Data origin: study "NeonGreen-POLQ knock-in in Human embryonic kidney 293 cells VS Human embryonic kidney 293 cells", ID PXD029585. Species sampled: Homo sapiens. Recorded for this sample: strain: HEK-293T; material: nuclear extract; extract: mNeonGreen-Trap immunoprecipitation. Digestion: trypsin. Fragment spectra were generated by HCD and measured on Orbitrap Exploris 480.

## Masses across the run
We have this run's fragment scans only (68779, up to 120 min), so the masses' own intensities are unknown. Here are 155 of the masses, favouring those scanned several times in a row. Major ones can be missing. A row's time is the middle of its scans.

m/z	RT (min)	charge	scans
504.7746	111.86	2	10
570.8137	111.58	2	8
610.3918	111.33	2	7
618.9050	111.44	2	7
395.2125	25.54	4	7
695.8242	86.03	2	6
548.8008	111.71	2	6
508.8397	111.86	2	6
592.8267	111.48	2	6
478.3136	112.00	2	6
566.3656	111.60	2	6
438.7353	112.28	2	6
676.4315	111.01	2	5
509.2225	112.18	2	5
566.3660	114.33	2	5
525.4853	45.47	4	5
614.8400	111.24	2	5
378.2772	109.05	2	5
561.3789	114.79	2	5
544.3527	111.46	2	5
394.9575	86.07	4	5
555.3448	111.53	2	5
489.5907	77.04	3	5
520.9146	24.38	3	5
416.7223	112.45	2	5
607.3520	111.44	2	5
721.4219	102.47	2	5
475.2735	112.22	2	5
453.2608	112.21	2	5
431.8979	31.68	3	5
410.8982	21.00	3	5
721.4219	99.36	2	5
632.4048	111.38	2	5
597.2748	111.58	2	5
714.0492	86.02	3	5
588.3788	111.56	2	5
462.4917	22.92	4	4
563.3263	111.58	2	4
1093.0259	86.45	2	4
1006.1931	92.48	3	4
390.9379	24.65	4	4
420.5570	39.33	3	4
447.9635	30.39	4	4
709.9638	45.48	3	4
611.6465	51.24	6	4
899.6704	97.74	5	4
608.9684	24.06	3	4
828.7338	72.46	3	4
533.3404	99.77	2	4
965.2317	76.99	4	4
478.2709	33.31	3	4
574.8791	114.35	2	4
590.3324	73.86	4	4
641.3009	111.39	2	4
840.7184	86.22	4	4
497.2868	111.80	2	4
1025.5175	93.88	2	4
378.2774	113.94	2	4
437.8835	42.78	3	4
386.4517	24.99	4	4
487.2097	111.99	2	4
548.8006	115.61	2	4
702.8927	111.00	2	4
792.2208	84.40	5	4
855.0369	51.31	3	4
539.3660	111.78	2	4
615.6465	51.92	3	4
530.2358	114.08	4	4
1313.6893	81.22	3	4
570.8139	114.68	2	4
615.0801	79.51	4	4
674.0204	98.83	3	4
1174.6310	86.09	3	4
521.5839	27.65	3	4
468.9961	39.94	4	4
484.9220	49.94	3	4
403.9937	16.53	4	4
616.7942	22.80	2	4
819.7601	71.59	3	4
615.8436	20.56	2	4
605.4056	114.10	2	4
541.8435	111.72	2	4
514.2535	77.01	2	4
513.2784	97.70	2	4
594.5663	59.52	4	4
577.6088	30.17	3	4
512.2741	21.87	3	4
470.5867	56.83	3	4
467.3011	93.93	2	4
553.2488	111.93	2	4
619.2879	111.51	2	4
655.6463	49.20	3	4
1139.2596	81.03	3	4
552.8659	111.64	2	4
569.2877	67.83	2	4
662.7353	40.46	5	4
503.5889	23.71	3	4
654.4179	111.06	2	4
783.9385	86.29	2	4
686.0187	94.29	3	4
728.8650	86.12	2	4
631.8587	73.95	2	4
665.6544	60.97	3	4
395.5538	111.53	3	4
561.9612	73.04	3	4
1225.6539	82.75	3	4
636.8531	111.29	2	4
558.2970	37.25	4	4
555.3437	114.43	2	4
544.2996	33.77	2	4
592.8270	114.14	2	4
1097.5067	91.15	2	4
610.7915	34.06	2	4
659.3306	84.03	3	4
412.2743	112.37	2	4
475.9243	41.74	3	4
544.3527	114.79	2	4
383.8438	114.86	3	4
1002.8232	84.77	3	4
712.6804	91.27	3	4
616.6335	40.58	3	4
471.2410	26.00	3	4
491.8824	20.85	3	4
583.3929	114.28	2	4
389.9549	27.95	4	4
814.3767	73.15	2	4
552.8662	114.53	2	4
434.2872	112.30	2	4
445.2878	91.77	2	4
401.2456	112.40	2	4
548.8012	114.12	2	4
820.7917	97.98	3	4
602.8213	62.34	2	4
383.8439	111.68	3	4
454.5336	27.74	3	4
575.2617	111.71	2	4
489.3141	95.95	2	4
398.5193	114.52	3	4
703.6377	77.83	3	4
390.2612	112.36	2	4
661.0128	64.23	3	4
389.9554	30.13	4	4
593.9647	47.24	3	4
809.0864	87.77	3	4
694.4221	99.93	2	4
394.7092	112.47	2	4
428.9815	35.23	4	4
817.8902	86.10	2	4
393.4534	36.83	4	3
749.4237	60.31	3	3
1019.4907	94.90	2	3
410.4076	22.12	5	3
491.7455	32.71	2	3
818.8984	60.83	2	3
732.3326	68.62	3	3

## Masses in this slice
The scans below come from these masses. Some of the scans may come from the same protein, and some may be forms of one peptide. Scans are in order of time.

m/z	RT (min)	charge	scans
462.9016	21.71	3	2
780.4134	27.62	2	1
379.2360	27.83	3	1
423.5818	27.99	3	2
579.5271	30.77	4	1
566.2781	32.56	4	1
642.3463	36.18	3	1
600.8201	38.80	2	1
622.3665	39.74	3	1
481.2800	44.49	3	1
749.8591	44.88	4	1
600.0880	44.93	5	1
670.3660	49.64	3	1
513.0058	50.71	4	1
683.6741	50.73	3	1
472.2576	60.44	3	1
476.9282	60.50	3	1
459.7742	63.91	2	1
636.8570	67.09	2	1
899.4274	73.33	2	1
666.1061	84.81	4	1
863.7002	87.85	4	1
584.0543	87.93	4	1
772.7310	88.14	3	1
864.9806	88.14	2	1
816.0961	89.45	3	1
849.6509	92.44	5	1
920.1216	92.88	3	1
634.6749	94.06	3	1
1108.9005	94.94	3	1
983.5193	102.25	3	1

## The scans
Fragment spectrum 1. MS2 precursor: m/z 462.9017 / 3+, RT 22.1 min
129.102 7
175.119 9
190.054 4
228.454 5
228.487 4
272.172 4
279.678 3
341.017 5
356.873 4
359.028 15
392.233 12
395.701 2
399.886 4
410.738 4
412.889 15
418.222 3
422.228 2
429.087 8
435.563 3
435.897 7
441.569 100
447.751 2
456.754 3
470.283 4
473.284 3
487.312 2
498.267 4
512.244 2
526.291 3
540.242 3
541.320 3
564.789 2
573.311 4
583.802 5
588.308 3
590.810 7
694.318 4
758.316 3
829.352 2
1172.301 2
Interpreted peaks:
* 441.569 = precursor-CH4SO+++
* 392.233 = y8++
* 175.119 = y1
* 590.810 = y11-NH3++
* 470.283 = y4-NH3
* 399.886 = y11+++
* 190.054 = b1
* 356.873 = y10+++
* 694.318 = b6-CH4SO
* 540.242 = b4-CH4SO
* 541.320 = y5-NH3
* 279.678 = y5++
* 758.316 = b6
* 456.754 = y9++
* 526.291 = y10-NH3++
* 487.312 = y4
* 829.352 = b7
* 447.751 = y9-H2O++
* 512.244 = int(EREP)
Hits:
1. (ac)-M(ox)EREPGAAGVRR | very high
From: Nucleolar complex protein 4 homolog (NOC4L, Q9BVI4)

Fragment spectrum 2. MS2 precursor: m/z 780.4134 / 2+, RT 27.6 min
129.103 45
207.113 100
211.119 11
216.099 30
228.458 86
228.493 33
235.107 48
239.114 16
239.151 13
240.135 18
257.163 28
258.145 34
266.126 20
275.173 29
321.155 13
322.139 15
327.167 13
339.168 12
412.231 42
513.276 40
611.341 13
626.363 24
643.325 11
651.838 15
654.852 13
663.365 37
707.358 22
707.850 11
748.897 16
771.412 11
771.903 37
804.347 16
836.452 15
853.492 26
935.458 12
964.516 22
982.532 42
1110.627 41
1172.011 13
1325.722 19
Interpreted peaks:
* 207.113 = a2
* 235.107 = b2
* 129.103 = y1-H2O
* 982.532 = y8
* 412.231 = y3
* 1110.627 = y9
* 513.276 = y4
* 771.903 = precursor-NH3++
* 663.365 = y11++
* 258.145 = y2-NH3
* 216.099 = int(SQ)
* 275.173 = y2
* 257.163 = y2-H2O
* 853.492 = y7
* 626.363 = y5
* 707.358 = b12++
* 964.516 = y8-H2O
* 266.126 = int(HQ)
* 1325.722 = y11
* 239.114 = int(TH)
* 804.347 = b7-NH3
* 322.139 = b3
* 836.452 = y7-NH3
* 611.341 = y10-NH3++
* 654.852 = y11-NH3++
* 211.119 = int(TH-CO)
* 771.412 = precursor-H2O++
* 643.325 = b11++
Hits:
1. SFSQKENLLTHQK | very high
From: Zinc finger protein OZF (ZNF146, Q15072)

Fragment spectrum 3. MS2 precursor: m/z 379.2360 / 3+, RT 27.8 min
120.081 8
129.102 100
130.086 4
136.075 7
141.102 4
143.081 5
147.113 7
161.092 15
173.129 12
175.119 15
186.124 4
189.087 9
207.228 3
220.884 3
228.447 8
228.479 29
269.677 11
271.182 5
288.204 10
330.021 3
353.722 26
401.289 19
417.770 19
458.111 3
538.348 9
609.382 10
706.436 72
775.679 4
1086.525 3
Interpreted peaks:
* 706.436 = y6
* 353.722 = y6++
* 401.289 = y3
* 417.770 = y7++
* 175.119 = y1
* 161.092 = a2
* 269.677 = y4++
* 609.382 = y5
* 288.204 = y2
* 189.087 = b2
* 538.348 = y4
Hits:
1. TSLKPAHLLR | very high
From: Zinc finger protein 444 (ZNF444, Q8N0Y2)

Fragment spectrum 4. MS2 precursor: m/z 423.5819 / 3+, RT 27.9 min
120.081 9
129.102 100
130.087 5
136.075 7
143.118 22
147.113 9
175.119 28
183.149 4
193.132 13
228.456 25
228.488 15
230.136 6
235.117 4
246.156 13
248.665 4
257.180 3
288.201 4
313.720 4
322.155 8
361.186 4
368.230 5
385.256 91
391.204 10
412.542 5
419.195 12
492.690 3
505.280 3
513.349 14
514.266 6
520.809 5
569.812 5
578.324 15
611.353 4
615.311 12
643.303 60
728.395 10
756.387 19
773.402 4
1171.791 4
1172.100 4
Interpreted peaks:
* 385.256 = y3
* 643.303 = b5
* 175.119 = y1
* 756.387 = b6
* 578.324 = y9++
* 513.349 = y4
* 193.132 = y3++
* 615.311 = a5
* 728.395 = a6
* 322.155 = b5++
* 514.266 = b4
* 368.230 = y3-NH3
* 569.812 = y9-NH3++
* 520.809 = y8++
* 288.201 = y2
* 313.720 = y5++
* 248.665 = y4-NH3++
* 257.180 = y4++
Hits:
1. LDREEIKPIR | very high
From: Carnitine O-palmitoyltransferase 1, liver isoform (CPT1A, P50416)

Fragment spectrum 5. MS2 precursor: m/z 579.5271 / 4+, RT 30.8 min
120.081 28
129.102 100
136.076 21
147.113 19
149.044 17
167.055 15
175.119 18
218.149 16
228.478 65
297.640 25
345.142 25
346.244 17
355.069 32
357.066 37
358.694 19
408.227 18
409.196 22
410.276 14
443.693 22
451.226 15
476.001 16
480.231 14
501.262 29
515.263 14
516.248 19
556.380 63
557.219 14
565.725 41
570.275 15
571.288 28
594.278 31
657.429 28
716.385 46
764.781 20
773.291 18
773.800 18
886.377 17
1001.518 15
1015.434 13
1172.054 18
Interpreted peaks:
* 129.102 = y1-H2O
* 556.380 = y5
* 565.725 = b9++
* 594.278 = b5
* 657.429 = y6
* 297.640 = b5++
* 443.693 = b7++
* 409.196 = b3
* 136.076 = imm(Y)
* 764.781 = b13-NH3++
* 147.113 = y1
* 773.291 = b13++
* 886.377 = b7
* 346.244 = y3
* 218.149 = y2
* 557.219 = b9-NH3++
* 480.231 = b4
* 410.276 = int(PIKA)
Hits:
1. RDHANYEEDENGDITPIKAK | very high
From: M-phase phosphoprotein 6 (MPHOSPH6, Q99547)

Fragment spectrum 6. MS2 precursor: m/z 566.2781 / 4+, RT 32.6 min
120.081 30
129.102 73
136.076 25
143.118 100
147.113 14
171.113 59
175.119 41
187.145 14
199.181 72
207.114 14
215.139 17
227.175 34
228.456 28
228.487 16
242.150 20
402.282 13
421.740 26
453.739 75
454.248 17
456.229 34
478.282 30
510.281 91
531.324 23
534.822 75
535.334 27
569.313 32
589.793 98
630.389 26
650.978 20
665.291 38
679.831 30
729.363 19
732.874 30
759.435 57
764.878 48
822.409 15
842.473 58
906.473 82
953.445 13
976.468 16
Interpreted peaks:
* 129.102 = y1-H2O
* 136.076 = imm(Y)
* 650.978 = y17+++
* 215.139 = b2
* 822.409 = y14++
* 147.113 = y1
* 187.145 = a2
Hits:
1. LTPSGYEWGRQNTDKGNNPK | low
From: Pre-mRNA-processing-splicing factor 8 (PRPF8, Q6P2Q9), if the peptide is right
Likely also present: ILM(ox)EVEKVR [z=2] - y1 175.119, b2 227.175, y3 402.282, y4 531.324, y5 630.389, y6 759.435, y7 906.473

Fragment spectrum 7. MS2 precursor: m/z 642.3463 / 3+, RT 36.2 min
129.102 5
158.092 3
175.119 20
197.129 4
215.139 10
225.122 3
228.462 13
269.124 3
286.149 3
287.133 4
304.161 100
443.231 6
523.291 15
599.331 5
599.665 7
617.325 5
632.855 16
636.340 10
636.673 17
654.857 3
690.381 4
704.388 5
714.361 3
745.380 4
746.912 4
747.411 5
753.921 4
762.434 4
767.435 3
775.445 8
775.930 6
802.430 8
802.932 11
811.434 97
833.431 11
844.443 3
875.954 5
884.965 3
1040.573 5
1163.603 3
Interpreted peaks:
* 304.161 = y2
* 811.434 = b14++
* 175.119 = y1
* 636.673 = precursor-NH3+++
* 523.291 = y13+++
* 833.431 = y14-NH3++
* 802.932 = b14-H2O++ M+1
* 636.340 = precursor-H2O+++
* 215.139 = a2
* 802.430 = b14-H2O++
* 599.665 = y15+++ M+1
* 775.930 = y13-NH3++
* 443.231 = b7++
* 875.954 = b15++
* 617.325 = y5
* 704.388 = b12++
* 1040.573 = y9
* 599.331 = y15+++
* 745.380 = y6
* 753.921 = b13++
* 197.129 = int(PV)
* 287.133 = y2-NH3
* 654.857 = b11++
* 225.122 = b2-H2O
* 286.149 = y2-H2O
* 844.443 = y7
* 1163.603 = b10-NH3
* 158.092 = y1-NH3
Hits:
1. ELDSQRRPVVQVVDER | very high
From: Kinesin-like protein KIF18B (KIF18B, Q86Y91)

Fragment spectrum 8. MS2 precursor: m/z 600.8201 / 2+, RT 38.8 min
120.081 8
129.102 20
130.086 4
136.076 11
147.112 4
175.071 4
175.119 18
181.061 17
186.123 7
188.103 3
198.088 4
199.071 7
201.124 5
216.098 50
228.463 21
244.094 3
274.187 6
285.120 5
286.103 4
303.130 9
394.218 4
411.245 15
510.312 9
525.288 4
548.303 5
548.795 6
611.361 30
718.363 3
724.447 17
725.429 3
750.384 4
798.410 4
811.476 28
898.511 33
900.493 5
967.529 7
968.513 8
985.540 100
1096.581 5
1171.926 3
Interpreted peaks:
* 985.540 = y9
* 216.098 = b2
* 898.511 = y8
* 611.361 = y5
* 811.476 = y7
* 175.119 = y1
* 724.447 = y6
* 411.245 = y3
* 510.312 = y4
* 303.130 = b3
* 968.513 = y9-NH3
* 199.071 = b2-NH3
* 967.529 = y9-H2O
* 548.795 = y10-NH3++
* 274.187 = y2
* 548.303 = y10-H2O++
* 1096.581 = y10-NH3
* 285.120 = b3-H2O
* 201.124 = int(SL)
* 198.088 = b2-H2O
* 286.103 = b3-NH3
* 175.071 = int(SS)
* 394.218 = y3-NH3
* 188.103 = a2
Hits:
1. SQSSSLTVHVR | very high
From: Zinc finger protein OZF (ZNF146, Q15072)

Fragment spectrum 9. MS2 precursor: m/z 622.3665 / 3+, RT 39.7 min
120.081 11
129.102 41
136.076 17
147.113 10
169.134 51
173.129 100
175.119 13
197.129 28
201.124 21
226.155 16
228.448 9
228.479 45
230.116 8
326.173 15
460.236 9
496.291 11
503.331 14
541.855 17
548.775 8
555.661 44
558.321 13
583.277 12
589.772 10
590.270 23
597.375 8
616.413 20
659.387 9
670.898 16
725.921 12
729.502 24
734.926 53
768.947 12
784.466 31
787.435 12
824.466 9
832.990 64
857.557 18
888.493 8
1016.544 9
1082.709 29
Interpreted peaks:
* 173.129 = a2
* 832.990 = y14++
* 734.926 = y12++
* 169.134 = int(PV-CO)
* 555.661 = y14+++
* 129.102 = y1-H2O
* 784.466 = y13++
* 1082.709 = y9
* 197.129 = int(PV)
* 729.502 = y6
* 201.124 = b2
* 616.413 = y5
* 857.557 = y7
* 541.855 = y9++
* 226.155 = int(PK)
* 326.173 = int(PVE)
* 503.331 = y4
* 725.921 = y12-H2O++
* 583.277 = int(PVEEQ)
* 147.113 = y1
* 824.466 = y14-NH3++
* 597.375 = y10-NH3++
Hits:
1. SLPVEEQPKQIIVTRK | very high
From: Pre-mRNA-processing-splicing factor 8 (PRPF8, Q6P2Q9)

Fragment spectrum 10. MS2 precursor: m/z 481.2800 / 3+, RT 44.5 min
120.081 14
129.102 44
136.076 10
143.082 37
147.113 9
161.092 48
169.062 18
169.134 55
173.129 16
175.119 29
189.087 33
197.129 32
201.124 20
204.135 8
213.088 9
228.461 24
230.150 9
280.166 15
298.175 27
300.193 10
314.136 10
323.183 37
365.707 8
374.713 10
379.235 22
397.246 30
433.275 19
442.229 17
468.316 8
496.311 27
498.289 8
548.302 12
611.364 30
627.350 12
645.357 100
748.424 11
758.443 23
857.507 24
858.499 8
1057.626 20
Interpreted peaks:
* 645.357 = y6
* 161.092 = a2
* 129.102 = y1-H2O
* 323.183 = y6++
* 189.087 = b2
* 397.246 = int(PVTV)
* 298.175 = int(TPV)
* 496.311 = int(PVTVV)
* 857.507 = y8
* 758.443 = y7
* 1057.626 = y10
* 433.275 = y4
* 442.229 = int(PDTK)
* 280.166 = int(TPV-H2O)
* 548.302 = y5
* 627.350 = y6-H2O
* 314.136 = int(PDT)
* 300.193 = int(VTV)
* 147.113 = y1
* 204.135 = y2
Hits:
1. STPVTVVLPDTKGK | very high
From: 116 kDa U5 small nuclear ribonucleoprotein component (EFTUD2, Q15029)

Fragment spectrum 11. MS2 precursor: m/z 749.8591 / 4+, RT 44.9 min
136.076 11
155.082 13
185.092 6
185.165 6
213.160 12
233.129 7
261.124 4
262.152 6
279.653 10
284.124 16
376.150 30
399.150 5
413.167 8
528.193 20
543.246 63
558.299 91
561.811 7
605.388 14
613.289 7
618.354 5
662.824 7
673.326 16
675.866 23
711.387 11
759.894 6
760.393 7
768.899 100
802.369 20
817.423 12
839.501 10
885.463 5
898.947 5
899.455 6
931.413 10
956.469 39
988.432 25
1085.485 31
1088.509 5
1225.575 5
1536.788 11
Interpreted peaks:
* 768.899 = b14++
* 558.299 = y5
* 543.246 = y10++
* 956.469 = b17++
* 1085.485 = y10
* 376.150 = int(DPY)
* 988.432 = y9
* 675.866 = b12++
* 802.369 = y7
* 528.193 = int(PGEED)
* 673.326 = y6
* 284.124 = int(GPE)
* 605.388 = b5
* 155.082 = int(GP)
* 817.423 = b15++
* 213.160 = b2
* 1536.788 = b14
* 711.387 = b13++
* 136.076 = imm(Y)
* 279.653 = y5++
* 839.501 = b7
* 931.413 = y8
* 413.167 = int(PGEE)
* 561.811 = b10++
* 233.129 = int(PY-CO)
* 760.393 = b14-NH3++
* 185.165 = a2
* 759.894 = b14-H2O++
* 262.152 = y2
* 618.354 = b11++
* 399.150 = int(DADP)
* 261.124 = int(PY)
Hits:
1. VLVHRPHGPELDADPYDPGEEDPAQSR | very high
From: Nucleolar complex protein 4 homolog (NOC4L, Q9BVI4)

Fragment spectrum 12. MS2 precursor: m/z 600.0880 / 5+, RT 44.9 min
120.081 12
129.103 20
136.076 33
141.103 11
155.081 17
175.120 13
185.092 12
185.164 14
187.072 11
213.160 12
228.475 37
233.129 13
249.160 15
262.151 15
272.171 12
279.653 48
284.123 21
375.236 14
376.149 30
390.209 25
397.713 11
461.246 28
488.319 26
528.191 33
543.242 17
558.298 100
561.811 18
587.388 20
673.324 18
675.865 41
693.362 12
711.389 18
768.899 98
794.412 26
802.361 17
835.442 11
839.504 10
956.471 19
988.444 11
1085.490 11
The same neutral mass as scan 11, at another charge and at about the same time. The peaks in common include that scan's y2, y5, y5++, y6, y7, y9, y10 and y10++.
Interpreted peaks:
* 558.298 = y5
* 768.899 = b14++
* 279.653 = y5++
* 675.865 = b12++
* 528.191 = int(PGEED)
* 136.076 = imm(Y)
* 376.149 = int(DPY)
* 461.246 = y4
* 390.209 = y3
* 284.123 = int(GPE)
* 587.388 = b5-H2O
* 956.471 = b17++
* 673.324 = y6
* 711.389 = b13++
* 561.811 = b10++
* 543.242 = y10++
* 155.081 = int(GP)
* 802.361 = y7
* 262.151 = y2
* 185.164 = a2
* 175.120 = y1
* 213.160 = b2
* 1085.490 = y10
* 988.444 = y9
* 187.072 = int(DA)
* 839.504 = b7
Hits:
1. VLVHRPHGPELDADPYDPGEEDPAQSR | very high
From: Nucleolar complex protein 4 homolog (NOC4L, Q9BVI4)

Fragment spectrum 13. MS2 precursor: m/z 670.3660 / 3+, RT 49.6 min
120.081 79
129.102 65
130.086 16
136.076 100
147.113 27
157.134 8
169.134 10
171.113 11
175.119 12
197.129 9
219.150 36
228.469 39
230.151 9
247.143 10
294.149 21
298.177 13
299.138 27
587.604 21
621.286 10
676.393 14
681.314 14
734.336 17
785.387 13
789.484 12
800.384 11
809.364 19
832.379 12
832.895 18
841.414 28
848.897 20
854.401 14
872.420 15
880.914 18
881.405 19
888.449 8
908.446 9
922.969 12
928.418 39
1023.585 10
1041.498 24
Interpreted peaks:
* 120.081 = imm(F)
* 129.102 = y1-H2O
* 147.113 = y1
* 130.086 = y1-NH3
* 872.420 = b8
* 676.393 = y6
* 854.401 = b8-H2O
* 785.387 = b7
* 789.484 = y7
* 922.969 = b17-NH3++
* 1023.585 = y9
Hits:
1. RINQESGSLSFLSNSLKK at M+1 | high
From: Chondroitin sulfate synthase 1 (CHSY1, Q86X52)

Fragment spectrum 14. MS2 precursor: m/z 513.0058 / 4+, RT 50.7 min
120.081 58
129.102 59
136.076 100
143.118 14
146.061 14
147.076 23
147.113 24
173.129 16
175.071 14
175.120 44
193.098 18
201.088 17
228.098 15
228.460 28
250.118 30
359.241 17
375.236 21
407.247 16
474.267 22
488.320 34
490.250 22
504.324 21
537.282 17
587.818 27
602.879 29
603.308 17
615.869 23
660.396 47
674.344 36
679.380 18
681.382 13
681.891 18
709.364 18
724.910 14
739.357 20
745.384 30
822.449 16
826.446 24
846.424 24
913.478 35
Interpreted peaks:
* 136.076 = imm(Y)
* 120.081 = imm(F)
* 175.120 = y1
* 674.344 = y6
* 745.384 = y7
* 250.118 = a2
* 846.424 = y8
* 474.267 = y4
* 490.250 = y13+++
* 359.241 = y3
* 603.308 = y5
Hits:
1. NYGFVHIEDKTAAEDAIR | high
From: RNA-binding protein 4 (RBM4, Q9BWF3) (or a close relative)

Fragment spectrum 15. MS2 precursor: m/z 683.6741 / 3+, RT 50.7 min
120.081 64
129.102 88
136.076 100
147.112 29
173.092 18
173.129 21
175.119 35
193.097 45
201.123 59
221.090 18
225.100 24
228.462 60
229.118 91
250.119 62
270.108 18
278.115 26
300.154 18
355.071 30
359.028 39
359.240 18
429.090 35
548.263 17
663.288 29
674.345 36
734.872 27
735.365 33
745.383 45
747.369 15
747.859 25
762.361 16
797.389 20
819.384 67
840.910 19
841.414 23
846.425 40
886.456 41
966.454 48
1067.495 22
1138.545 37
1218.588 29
The same neutral mass as scan 14, in a different charge state and at about the same time. The peaks in common include scan 14's y1, y3, y6, y7 and y8.
Interpreted peaks:
* 136.076 = imm(Y)
* 120.081 = imm(F)
* 250.119 = a2
* 745.383 = y7
* 886.456 = y16++
* 846.425 = y8
* 674.345 = y6
* 175.119 = y1
* 1218.588 = y11
* 734.872 = y13++
* 278.115 = b2
* 300.154 = int(DAI)
* 359.240 = y3
Hits:
1. NYGFVHIEDKTAAEDAIR | high
From: RNA-binding protein 4 (RBM4, Q9BWF3) (or a close relative)

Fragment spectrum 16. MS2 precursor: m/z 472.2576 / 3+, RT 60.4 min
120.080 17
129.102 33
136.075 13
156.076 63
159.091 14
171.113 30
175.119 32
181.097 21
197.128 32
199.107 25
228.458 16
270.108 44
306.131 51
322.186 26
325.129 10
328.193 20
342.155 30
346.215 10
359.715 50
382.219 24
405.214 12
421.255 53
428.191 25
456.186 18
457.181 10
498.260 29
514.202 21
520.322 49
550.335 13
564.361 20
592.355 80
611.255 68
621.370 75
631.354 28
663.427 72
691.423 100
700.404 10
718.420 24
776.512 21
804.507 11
Interpreted peaks:
* 691.423 = b7
* 592.355 = b6
* 663.427 = a7
* 611.255 = y5
* 156.076 = y1
* 306.131 = y5++
* 270.108 = int(PGD)
* 342.155 = y2
* 382.219 = b4
* 514.202 = y4
* 776.512 = a8
* 564.361 = a6
* 456.186 = int(PGDW)
* 159.091 = imm(W)
* 804.507 = b8
* 457.181 = y3
* 346.215 = b7++
Hits:
1. RPAGPLVLPGDWH | very high
From: a variant or close relative of Kinesin-like protein KIF18B (KIF18B, Q86Y91)

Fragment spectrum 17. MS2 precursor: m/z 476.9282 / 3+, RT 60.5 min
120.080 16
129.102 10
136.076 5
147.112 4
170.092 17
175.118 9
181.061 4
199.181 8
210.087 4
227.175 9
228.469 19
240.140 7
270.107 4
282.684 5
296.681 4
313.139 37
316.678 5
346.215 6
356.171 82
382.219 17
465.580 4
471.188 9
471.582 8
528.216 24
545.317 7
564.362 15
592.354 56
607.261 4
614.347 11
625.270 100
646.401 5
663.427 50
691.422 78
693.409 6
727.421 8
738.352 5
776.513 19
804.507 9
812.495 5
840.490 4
Interpreted peaks: no ion series assigned
Hits: no confident match

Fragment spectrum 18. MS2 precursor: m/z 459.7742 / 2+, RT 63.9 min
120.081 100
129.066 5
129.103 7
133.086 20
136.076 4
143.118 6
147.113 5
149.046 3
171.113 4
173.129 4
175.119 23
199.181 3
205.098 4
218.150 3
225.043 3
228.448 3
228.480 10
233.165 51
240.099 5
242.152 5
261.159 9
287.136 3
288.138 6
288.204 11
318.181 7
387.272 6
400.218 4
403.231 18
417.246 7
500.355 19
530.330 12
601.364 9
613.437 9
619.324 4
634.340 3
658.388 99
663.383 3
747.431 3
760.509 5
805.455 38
Interpreted peaks:
* 120.081 = imm(F)
* 658.388 = y6
* 233.165 = a2
* 805.455 = y7
* 175.119 = y1
* 403.231 = y7++
* 530.330 = y4
* 261.159 = b2
* 601.364 = y5
* 318.181 = b3
* 417.246 = y3
* 242.152 = int(GAL)
* 129.066 = int(GA)
* 205.098 = int(FG)
* 400.218 = y3-NH3
* 287.136 = y2-NH3
Hits:
1. LFGALLER | very high
From: Nucleolar complex protein 4 homolog (NOC4L, Q9BVI4)

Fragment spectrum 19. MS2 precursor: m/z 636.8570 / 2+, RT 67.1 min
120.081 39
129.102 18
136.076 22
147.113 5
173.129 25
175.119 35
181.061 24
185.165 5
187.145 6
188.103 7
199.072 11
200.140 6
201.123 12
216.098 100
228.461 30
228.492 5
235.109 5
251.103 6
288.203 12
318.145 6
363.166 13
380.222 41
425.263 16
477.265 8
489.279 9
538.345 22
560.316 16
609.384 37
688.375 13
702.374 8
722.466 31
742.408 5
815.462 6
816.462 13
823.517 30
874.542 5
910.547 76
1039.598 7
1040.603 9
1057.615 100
Interpreted peaks:
* 216.098 = b2
* 1057.615 = y9
* 910.547 = y8
* 120.081 = imm(F)
* 609.384 = y5
* 175.119 = y1
* 722.466 = y6
* 823.517 = y7
* 538.345 = y4
* 425.263 = y3
* 363.166 = b3
* 288.203 = y2
* 199.072 = b2-NH3
* 188.103 = a2
* 1039.598 = y9-H2O
* 235.109 = int(FS)
Hits:
1. SQFSTLALHLR | very high
From: Zinc finger protein OZF (ZNF146, Q15072)

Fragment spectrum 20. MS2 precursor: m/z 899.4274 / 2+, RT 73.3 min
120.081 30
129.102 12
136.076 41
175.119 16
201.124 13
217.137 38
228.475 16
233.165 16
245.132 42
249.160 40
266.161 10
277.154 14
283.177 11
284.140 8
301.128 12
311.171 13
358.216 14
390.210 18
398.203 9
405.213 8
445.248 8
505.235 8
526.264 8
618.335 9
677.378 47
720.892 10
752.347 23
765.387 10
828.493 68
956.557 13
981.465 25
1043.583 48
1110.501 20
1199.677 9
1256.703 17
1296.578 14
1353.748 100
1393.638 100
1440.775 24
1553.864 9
Interpreted peaks:
* 1393.638 = y11
* 136.076 = imm(Y)
* 249.160 = a2
* 120.081 = imm(F)
* 981.465 = y8
* 752.347 = y12-H2O++
* 1110.501 = y9
* 390.210 = y3
* 175.119 = y1
* 1296.578 = y10
* 277.154 = b2
* 765.387 = y6
* 405.213 = b3
* 505.235 = y4
Hits:
1. YIQPWESEFIDSQR | very high
From: Pre-mRNA-processing-splicing factor 8 (PRPF8, Q6P2Q9)
Likely also present: MLLSPGGVSQPLTASLAR [z=2] - b2 245.132, b3 358.216, b4 445.248, y8 828.493, y9 956.557, y10 1043.583, y12 1199.677, y13 1256.703, y14 1353.748, y15 1440.775, y16 1553.864

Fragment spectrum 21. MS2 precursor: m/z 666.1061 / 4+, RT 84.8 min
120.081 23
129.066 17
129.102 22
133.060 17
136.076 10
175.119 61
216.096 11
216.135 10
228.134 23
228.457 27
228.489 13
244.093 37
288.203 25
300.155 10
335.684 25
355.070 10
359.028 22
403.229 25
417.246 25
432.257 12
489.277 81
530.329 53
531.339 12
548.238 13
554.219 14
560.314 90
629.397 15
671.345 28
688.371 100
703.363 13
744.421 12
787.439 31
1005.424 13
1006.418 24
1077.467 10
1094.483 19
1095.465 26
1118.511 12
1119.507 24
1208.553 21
Interpreted peaks:
* 175.119 = y1
* 530.329 = y4
* 417.246 = y3
* 120.081 = imm(F)
* 629.397 = y5
* 703.363 = b12++
* 744.421 = y6
* 216.135 = b2
Hits:
1. SKVTELEDKFDLLVDANDVILER | high
From: Exosome complex component 10 (EXOSC10, Q01780)

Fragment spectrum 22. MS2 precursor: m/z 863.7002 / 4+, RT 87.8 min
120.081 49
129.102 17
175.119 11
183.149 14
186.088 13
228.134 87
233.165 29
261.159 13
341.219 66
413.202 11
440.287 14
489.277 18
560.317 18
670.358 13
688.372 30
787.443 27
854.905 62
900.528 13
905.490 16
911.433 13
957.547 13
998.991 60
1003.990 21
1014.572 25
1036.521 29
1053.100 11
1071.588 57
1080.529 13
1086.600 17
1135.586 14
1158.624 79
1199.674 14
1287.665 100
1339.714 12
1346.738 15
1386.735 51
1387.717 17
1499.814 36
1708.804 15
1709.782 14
Interpreted peaks:
* 854.905 = y16++
* 120.081 = imm(F)
* 233.165 = a2
* 1036.521 = y10
* 1003.990 = y19++
* 1387.717 = b26-H2O++
* 1086.600 = b10
* 129.102 = y1-H2O
* 905.490 = y9
* 1346.738 = b12
* 1708.804 = y16
* 1135.586 = y11
* 1199.674 = b11
* 900.528 = b8
* 957.547 = b9
* 911.433 = y17++
* 261.159 = b2
Hits:
1. LFGALLERGELFVGQLPSEEMVMTGSQGATRK | high
From: Nucleolar complex protein 4 homolog (NOC4L, Q9BVI4)

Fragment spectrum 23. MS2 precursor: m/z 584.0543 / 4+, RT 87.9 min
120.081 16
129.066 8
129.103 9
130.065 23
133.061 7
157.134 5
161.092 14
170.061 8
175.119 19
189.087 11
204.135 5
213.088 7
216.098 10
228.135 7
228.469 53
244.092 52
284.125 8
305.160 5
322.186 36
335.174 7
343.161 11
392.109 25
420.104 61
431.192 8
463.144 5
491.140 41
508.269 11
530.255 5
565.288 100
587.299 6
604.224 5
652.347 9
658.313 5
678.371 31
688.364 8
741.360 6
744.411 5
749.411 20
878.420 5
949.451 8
Interpreted peaks:
* 120.081 = imm(F)
* 161.092 = a2
* 189.087 = b2
* 129.103 = y1-H2O
* 652.347 = y11++
* 431.192 = y7-NH3++
* 949.451 = y8
* 335.174 = y3
* 741.360 = y6
* 587.299 = y10-NH3++
* 204.135 = y2
* 744.411 = y13++
* 878.420 = y7
Hits:
1. TSPDAFVQLALQLAHYKDMGK | high
From: Carnitine O-palmitoyltransferase 1, liver isoform (CPT1A, P50416)

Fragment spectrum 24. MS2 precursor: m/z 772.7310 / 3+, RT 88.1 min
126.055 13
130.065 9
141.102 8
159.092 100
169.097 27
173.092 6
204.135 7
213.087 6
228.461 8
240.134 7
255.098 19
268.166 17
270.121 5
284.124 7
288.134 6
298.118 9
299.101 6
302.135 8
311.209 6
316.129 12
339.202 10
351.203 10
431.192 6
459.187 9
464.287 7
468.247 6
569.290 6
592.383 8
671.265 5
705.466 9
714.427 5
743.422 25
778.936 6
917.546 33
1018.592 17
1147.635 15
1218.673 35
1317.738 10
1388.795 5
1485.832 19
Interpreted peaks:
* 159.092 = imm(W)
* 1218.673 = y11
* 917.546 = y8
* 169.097 = int(AP)
* 743.422 = y14++
* 1485.832 = y14
* 255.098 = b2-H2O
* 1018.592 = y9
* 268.166 = int(PAV)
* 1147.635 = y10
* 316.129 = int(EW)
* 339.202 = int(APAV)
* 1317.738 = y12
* 351.203 = y3
* 705.466 = y6
* 459.187 = b3
* 298.118 = int(EW-H2O)
* 141.102 = int(AP-CO)
* 592.383 = y5
* 302.135 = int(ETA)
* 240.134 = int(AAP)
* 284.124 = int(ETA-H2O)
* 204.135 = y2
* 464.287 = y4
* 173.092 = int(TA)
* 431.192 = a3
* 213.087 = int(PD)
* 288.134 = int(EW-CO)
* 468.247 = int(PAVAE)
* 778.936 = y15++
* 569.290 = int(PAVAET)
* 671.265 = b5-H2O
Hits:
1. (ac)-TEWETAAPAVAETPDIKLFGK | very high
From: Small ribosomal subunit protein uS7 (RPS5, P46782)

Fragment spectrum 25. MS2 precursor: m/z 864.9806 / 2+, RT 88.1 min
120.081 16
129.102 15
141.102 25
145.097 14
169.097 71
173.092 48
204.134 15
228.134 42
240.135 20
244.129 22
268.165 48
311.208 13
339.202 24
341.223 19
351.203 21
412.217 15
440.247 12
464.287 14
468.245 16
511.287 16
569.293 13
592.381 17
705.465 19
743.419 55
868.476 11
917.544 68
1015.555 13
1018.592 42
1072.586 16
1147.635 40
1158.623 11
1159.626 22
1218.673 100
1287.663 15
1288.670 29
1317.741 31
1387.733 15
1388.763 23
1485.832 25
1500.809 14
Against scan 24, the neutral mass is about 587.22 Da lighter. Shared peaks include scan 24's y6, y8, y9, y10, y11, y12, y14 and y14++.
Interpreted peaks:
* 1218.673 = y11
* 169.097 = int(AP)
* 917.544 = y8
* 743.419 = y14++
* 173.092 = b2
* 268.165 = int(PAV)
* 1018.592 = y9
* 1147.635 = y10
* 1317.741 = y12
* 1485.832 = y14
* 141.102 = int(AP-CO)
* 339.202 = int(APAV)
* 244.129 = b3
* 351.203 = y3
* 240.135 = int(AAP)
* 705.465 = y6
* 592.381 = y5
* 468.245 = int(PAVAE)
* 120.081 = imm(F)
* 511.287 = b6
* 204.134 = y2
* 129.102 = y1-H2O
* 412.217 = b5
* 464.287 = y4
* 145.097 = a2
* 569.293 = int(PAVAET)
Hits:
1. TAAPAVAETPDIKLFGK | very high
From: Small ribosomal subunit protein uS7 (RPS5, P46782)

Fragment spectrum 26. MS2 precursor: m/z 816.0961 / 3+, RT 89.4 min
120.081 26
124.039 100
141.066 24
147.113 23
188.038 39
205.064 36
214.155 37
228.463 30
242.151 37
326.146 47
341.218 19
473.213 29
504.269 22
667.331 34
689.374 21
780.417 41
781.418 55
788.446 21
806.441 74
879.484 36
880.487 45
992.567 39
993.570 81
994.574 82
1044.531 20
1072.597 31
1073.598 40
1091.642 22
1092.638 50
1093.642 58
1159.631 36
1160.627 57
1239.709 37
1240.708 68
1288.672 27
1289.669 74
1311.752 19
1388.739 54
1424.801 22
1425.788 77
Interpreted peaks:
* 880.487 = y15++
* 120.081 = imm(F)
* 1044.531 = y9
Hits:
1. VTELEDKFDLLVDANDVILER | low
From: Exosome complex component 10 (EXOSC10, Q01780), if the peptide is right

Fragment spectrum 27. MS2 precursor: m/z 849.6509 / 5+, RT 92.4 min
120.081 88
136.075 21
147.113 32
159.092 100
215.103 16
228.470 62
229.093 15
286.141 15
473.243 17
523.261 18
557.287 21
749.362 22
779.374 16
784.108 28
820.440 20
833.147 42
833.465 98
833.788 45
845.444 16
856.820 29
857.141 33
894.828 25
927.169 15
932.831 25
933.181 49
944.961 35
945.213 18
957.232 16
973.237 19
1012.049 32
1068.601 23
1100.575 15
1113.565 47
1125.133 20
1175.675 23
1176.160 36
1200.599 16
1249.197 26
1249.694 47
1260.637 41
Interpreted peaks:
* 159.092 = imm(W)
* 120.081 = imm(F)
* 1113.565 = b11
* 1249.694 = y22++ M+1
* 833.147 = y22+++
* 1260.637 = b12
* 1012.049 = y18++
* 147.113 = y1
* 856.820 = y23+++
* 784.108 = y21+++
* 1249.197 = y22++
* 894.828 = y24+++
* 932.831 = y25+++
* 1175.675 = y21++
* 1068.601 = y19++
* 749.362 = b7
* 136.075 = imm(Y)
* 557.287 = b11++
* 1125.133 = y20++
* 523.261 = b5
* 473.243 = b9++
* 229.093 = int(NN)
Hits:
1. VTGQHPEVPPAFWNNAFTLLSAVSLPRREPTVSSFYVK at M+2 | high
From: Nucleolar complex protein 4 homolog (NOC4L, Q9BVI4)

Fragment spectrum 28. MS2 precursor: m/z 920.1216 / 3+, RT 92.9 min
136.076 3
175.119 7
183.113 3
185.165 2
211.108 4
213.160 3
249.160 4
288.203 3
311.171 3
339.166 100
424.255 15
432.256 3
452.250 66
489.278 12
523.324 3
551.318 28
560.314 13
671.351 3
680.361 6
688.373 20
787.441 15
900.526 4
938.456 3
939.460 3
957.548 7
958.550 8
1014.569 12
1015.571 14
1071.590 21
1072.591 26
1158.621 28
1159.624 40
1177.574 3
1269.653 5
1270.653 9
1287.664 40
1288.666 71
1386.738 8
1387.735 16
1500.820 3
Interpreted peaks:
* 249.160 = a2
* 1177.574 = y19++
* 136.076 = imm(Y)
Hits:
1. YIQPWESEFIDSQRVWAEYALK | low
From: Pre-mRNA-processing-splicing factor 8 (PRPF8, Q6P2Q9), if the peptide is right

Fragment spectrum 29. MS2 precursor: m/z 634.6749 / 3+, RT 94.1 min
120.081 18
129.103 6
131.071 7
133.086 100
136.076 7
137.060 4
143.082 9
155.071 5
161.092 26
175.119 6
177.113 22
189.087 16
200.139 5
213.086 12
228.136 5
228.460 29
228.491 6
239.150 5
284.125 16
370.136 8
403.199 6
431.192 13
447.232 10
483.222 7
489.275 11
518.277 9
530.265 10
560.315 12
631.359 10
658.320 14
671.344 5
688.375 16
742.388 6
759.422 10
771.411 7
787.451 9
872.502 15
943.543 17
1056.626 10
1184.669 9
Against scan 23, this peptide measures about 431.19 Da lighter. The peaks in common include scan 23's b2. Shifted by that mass: that scan's y7 to 447.232 (y3 here), y8 to 518.277 (y4 here).
Interpreted peaks:
* 161.092 = a2
* 120.081 = imm(F)
* 943.543 = y8
* 284.125 = int(PDA)
* 189.087 = b2
* 872.502 = y7
* 658.320 = int(PDAFVQ)
* 431.192 = int(PDAF)
* 447.232 = y3
* 631.359 = y5
* 1056.626 = y9
* 530.265 = int(PDAFV)
* 759.422 = y6
* 1184.669 = y10
* 518.277 = y4
* 136.076 = imm(Y)
* 129.103 = y1-H2O
* 742.388 = y6-NH3
Hits:
1. TSPDAFVQLALQLAHYK | very high
From: Carnitine O-palmitoyltransferase 1, liver isoform (CPT1A, P50416)

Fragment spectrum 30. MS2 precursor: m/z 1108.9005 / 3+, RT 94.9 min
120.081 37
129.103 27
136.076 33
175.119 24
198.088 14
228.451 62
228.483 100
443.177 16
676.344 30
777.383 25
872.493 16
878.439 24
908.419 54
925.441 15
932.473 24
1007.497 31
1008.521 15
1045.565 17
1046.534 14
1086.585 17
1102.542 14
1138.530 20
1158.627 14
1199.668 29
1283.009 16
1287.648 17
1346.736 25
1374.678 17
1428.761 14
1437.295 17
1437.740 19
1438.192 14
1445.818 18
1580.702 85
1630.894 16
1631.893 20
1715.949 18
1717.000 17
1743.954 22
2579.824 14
Interpreted peaks:
* 1580.702 = y15
* 908.419 = y9
* 120.081 = imm(F)
* 1007.497 = y10
* 676.344 = y7
* 1199.668 = b11
* 1346.736 = b12
* 777.383 = y8
* 175.119 = y1
* 1743.954 = b16
* 1138.530 = y11
* 1631.893 = b15 M+1
* 1445.818 = b13
* 1086.585 = b10
* 443.177 = int(PSEE)
* 872.493 = b16++
* 1630.894 = b15
* 1428.761 = b13-NH3
* 1102.542 = precursor-H2O+++
Hits:
1. LFGALLERGELFVGQLPSEEMVMTGSQGATR at M+1 | high
From: Nucleolar complex protein 4 homolog (NOC4L, Q9BVI4)

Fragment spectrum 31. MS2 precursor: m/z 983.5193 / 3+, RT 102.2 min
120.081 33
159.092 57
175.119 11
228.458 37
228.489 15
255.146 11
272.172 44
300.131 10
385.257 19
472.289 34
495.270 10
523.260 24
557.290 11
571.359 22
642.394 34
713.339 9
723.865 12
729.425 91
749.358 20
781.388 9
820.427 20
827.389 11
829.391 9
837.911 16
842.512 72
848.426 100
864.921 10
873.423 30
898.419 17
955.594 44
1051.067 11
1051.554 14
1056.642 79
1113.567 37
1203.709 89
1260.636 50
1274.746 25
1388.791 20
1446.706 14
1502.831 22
Interpreted peaks:
* 848.426 = b8
* 729.425 = y7
* 1203.709 = y11
* 1056.642 = y10
* 842.512 = y8
* 159.092 = imm(W)
* 1260.636 = b12
* 955.594 = y9
* 272.172 = y2
* 1113.567 = b11
* 472.289 = y4
* 642.394 = y6
* 120.081 = imm(F)
* 873.423 = b16++
* 1274.746 = y12
* 523.260 = b5
* 571.359 = y5
* 1502.831 = y14
* 749.358 = b7
* 1388.791 = y13
* 820.427 = a8
* 385.257 = y3
* 837.911 = b15++
* 1446.706 = b13
* 723.865 = b13++
* 175.119 = y1
* 1051.067 = y19++
* 557.290 = b11++
* 255.146 = y2-NH3
* 300.131 = int(NNA)
* 495.270 = a5
* 713.339 = int(PPAFWN)
* 829.391 = b15-NH3++
Hits:
1. VTGQHPEVPPAFWNNAFTLLSAVSLPR | very high
From: Nucleolar complex protein 4 homolog (NOC4L, Q9BVI4)

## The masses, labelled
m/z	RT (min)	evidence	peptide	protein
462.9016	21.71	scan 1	(ac)-M(ox)EREPGAAGVRR	NOC4L
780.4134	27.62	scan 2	SFSQKENLLTHQK	ZNF146
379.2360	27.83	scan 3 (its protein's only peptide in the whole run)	TSLKPAHLLR	ZNF444 (rests on one peptide)
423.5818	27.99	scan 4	LDREEIKPIR	CPT1A
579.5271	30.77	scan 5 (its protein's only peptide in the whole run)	RDHANYEEDENGDITPIKAK	MPHOSPH6 (rests on one peptide)
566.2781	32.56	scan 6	LTPSGYEWGRQNTDKGNNPK (uncertain)	PRPF8, if the peptide is right
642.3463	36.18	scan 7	ELDSQRRPVVQVVDER	KIF18B
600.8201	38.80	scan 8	SQSSSLTVHVR	ZNF146
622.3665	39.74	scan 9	SLPVEEQPKQIIVTRK	PRPF8
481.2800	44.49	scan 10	STPVTVVLPDTKGK	EFTUD2
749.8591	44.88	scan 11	VLVHRPHGPELDADPYDPGEEDPAQSR	NOC4L
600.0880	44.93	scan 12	VLVHRPHGPELDADPYDPGEEDPAQSR	NOC4L
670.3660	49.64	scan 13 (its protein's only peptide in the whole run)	RINQESGSLSFLSNSLKK at M+1	CHSY1 (rests on one peptide)
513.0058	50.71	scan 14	NYGFVHIEDKTAAEDAIR	RBM4 (or a close relative)
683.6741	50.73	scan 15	NYGFVHIEDKTAAEDAIR	RBM4 (or a close relative)
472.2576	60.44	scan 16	RPAGPLVLPGDWH	a variant or close relative of KIF18B
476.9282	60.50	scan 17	unknown	-
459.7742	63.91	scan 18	LFGALLER	NOC4L
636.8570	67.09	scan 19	SQFSTLALHLR	ZNF146
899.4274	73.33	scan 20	YIQPWESEFIDSQR	PRPF8
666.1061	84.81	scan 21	SKVTELEDKFDLLVDANDVILER	EXOSC10
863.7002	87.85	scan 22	LFGALLERGELFVGQLPSEEMVMTGSQGATRK	NOC4L
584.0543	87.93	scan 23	TSPDAFVQLALQLAHYKDMGK	CPT1A
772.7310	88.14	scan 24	(ac)-TEWETAAPAVAETPDIKLFGK	RPS5
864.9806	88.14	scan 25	TAAPAVAETPDIKLFGK	RPS5
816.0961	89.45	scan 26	VTELEDKFDLLVDANDVILER (uncertain)	EXOSC10, if the peptide is right
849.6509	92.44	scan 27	VTGQHPEVPPAFWNNAFTLLSAVSLPRREPTVSSFYVK at M+2	NOC4L
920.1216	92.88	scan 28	YIQPWESEFIDSQRVWAEYALK (uncertain)	PRPF8, if the peptide is right
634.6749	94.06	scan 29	TSPDAFVQLALQLAHYK	CPT1A
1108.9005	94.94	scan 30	LFGALLERGELFVGQLPSEEMVMTGSQGATR at M+1	NOC4L
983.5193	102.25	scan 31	VTGQHPEVPPAFWNNAFTLLSAVSLPR	NOC4L

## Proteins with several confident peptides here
- Scans 1, 11, 12, 18, 22, 27, 30 and 31: 7 peptides of Nucleolar complex protein 4 homolog (NOC4L, Q9BVI4). These scans cover residues 1-12, 56-87, 195-232 and 403-429 of its 516 residues.
- Scans 2, 8 and 19: 3 peptides of Zinc finger protein OZF (ZNF146, Q15072). These scans cover residues 80-92, 222-232 and 250-260 of its 292 residues.
- Scans 4, 23 and 29: 3 peptides of Carnitine O-palmitoyltransferase 1, liver isoform (CPT1A, P50416). These scans cover residues 286-295 and 564-584 of its 773 residues.
- Scans 7 and 16: 2 peptides of Kinesin-like protein KIF18B (KIF18B, Q86Y91) or of its close relatives.
- Scans 9 and 20: 2 peptides of Pre-mRNA-processing-splicing factor 8 (PRPF8, Q6P2Q9). These scans cover residues 1371-1384 and 1851-1866 of its 2335 residues. Scans 6 and 28 may belong here too.
- Scans 24 and 25: 2 peptides of Small ribosomal subunit protein uS7 (RPS5, P46782). These scans cover residues 2-22 of its 204 residues.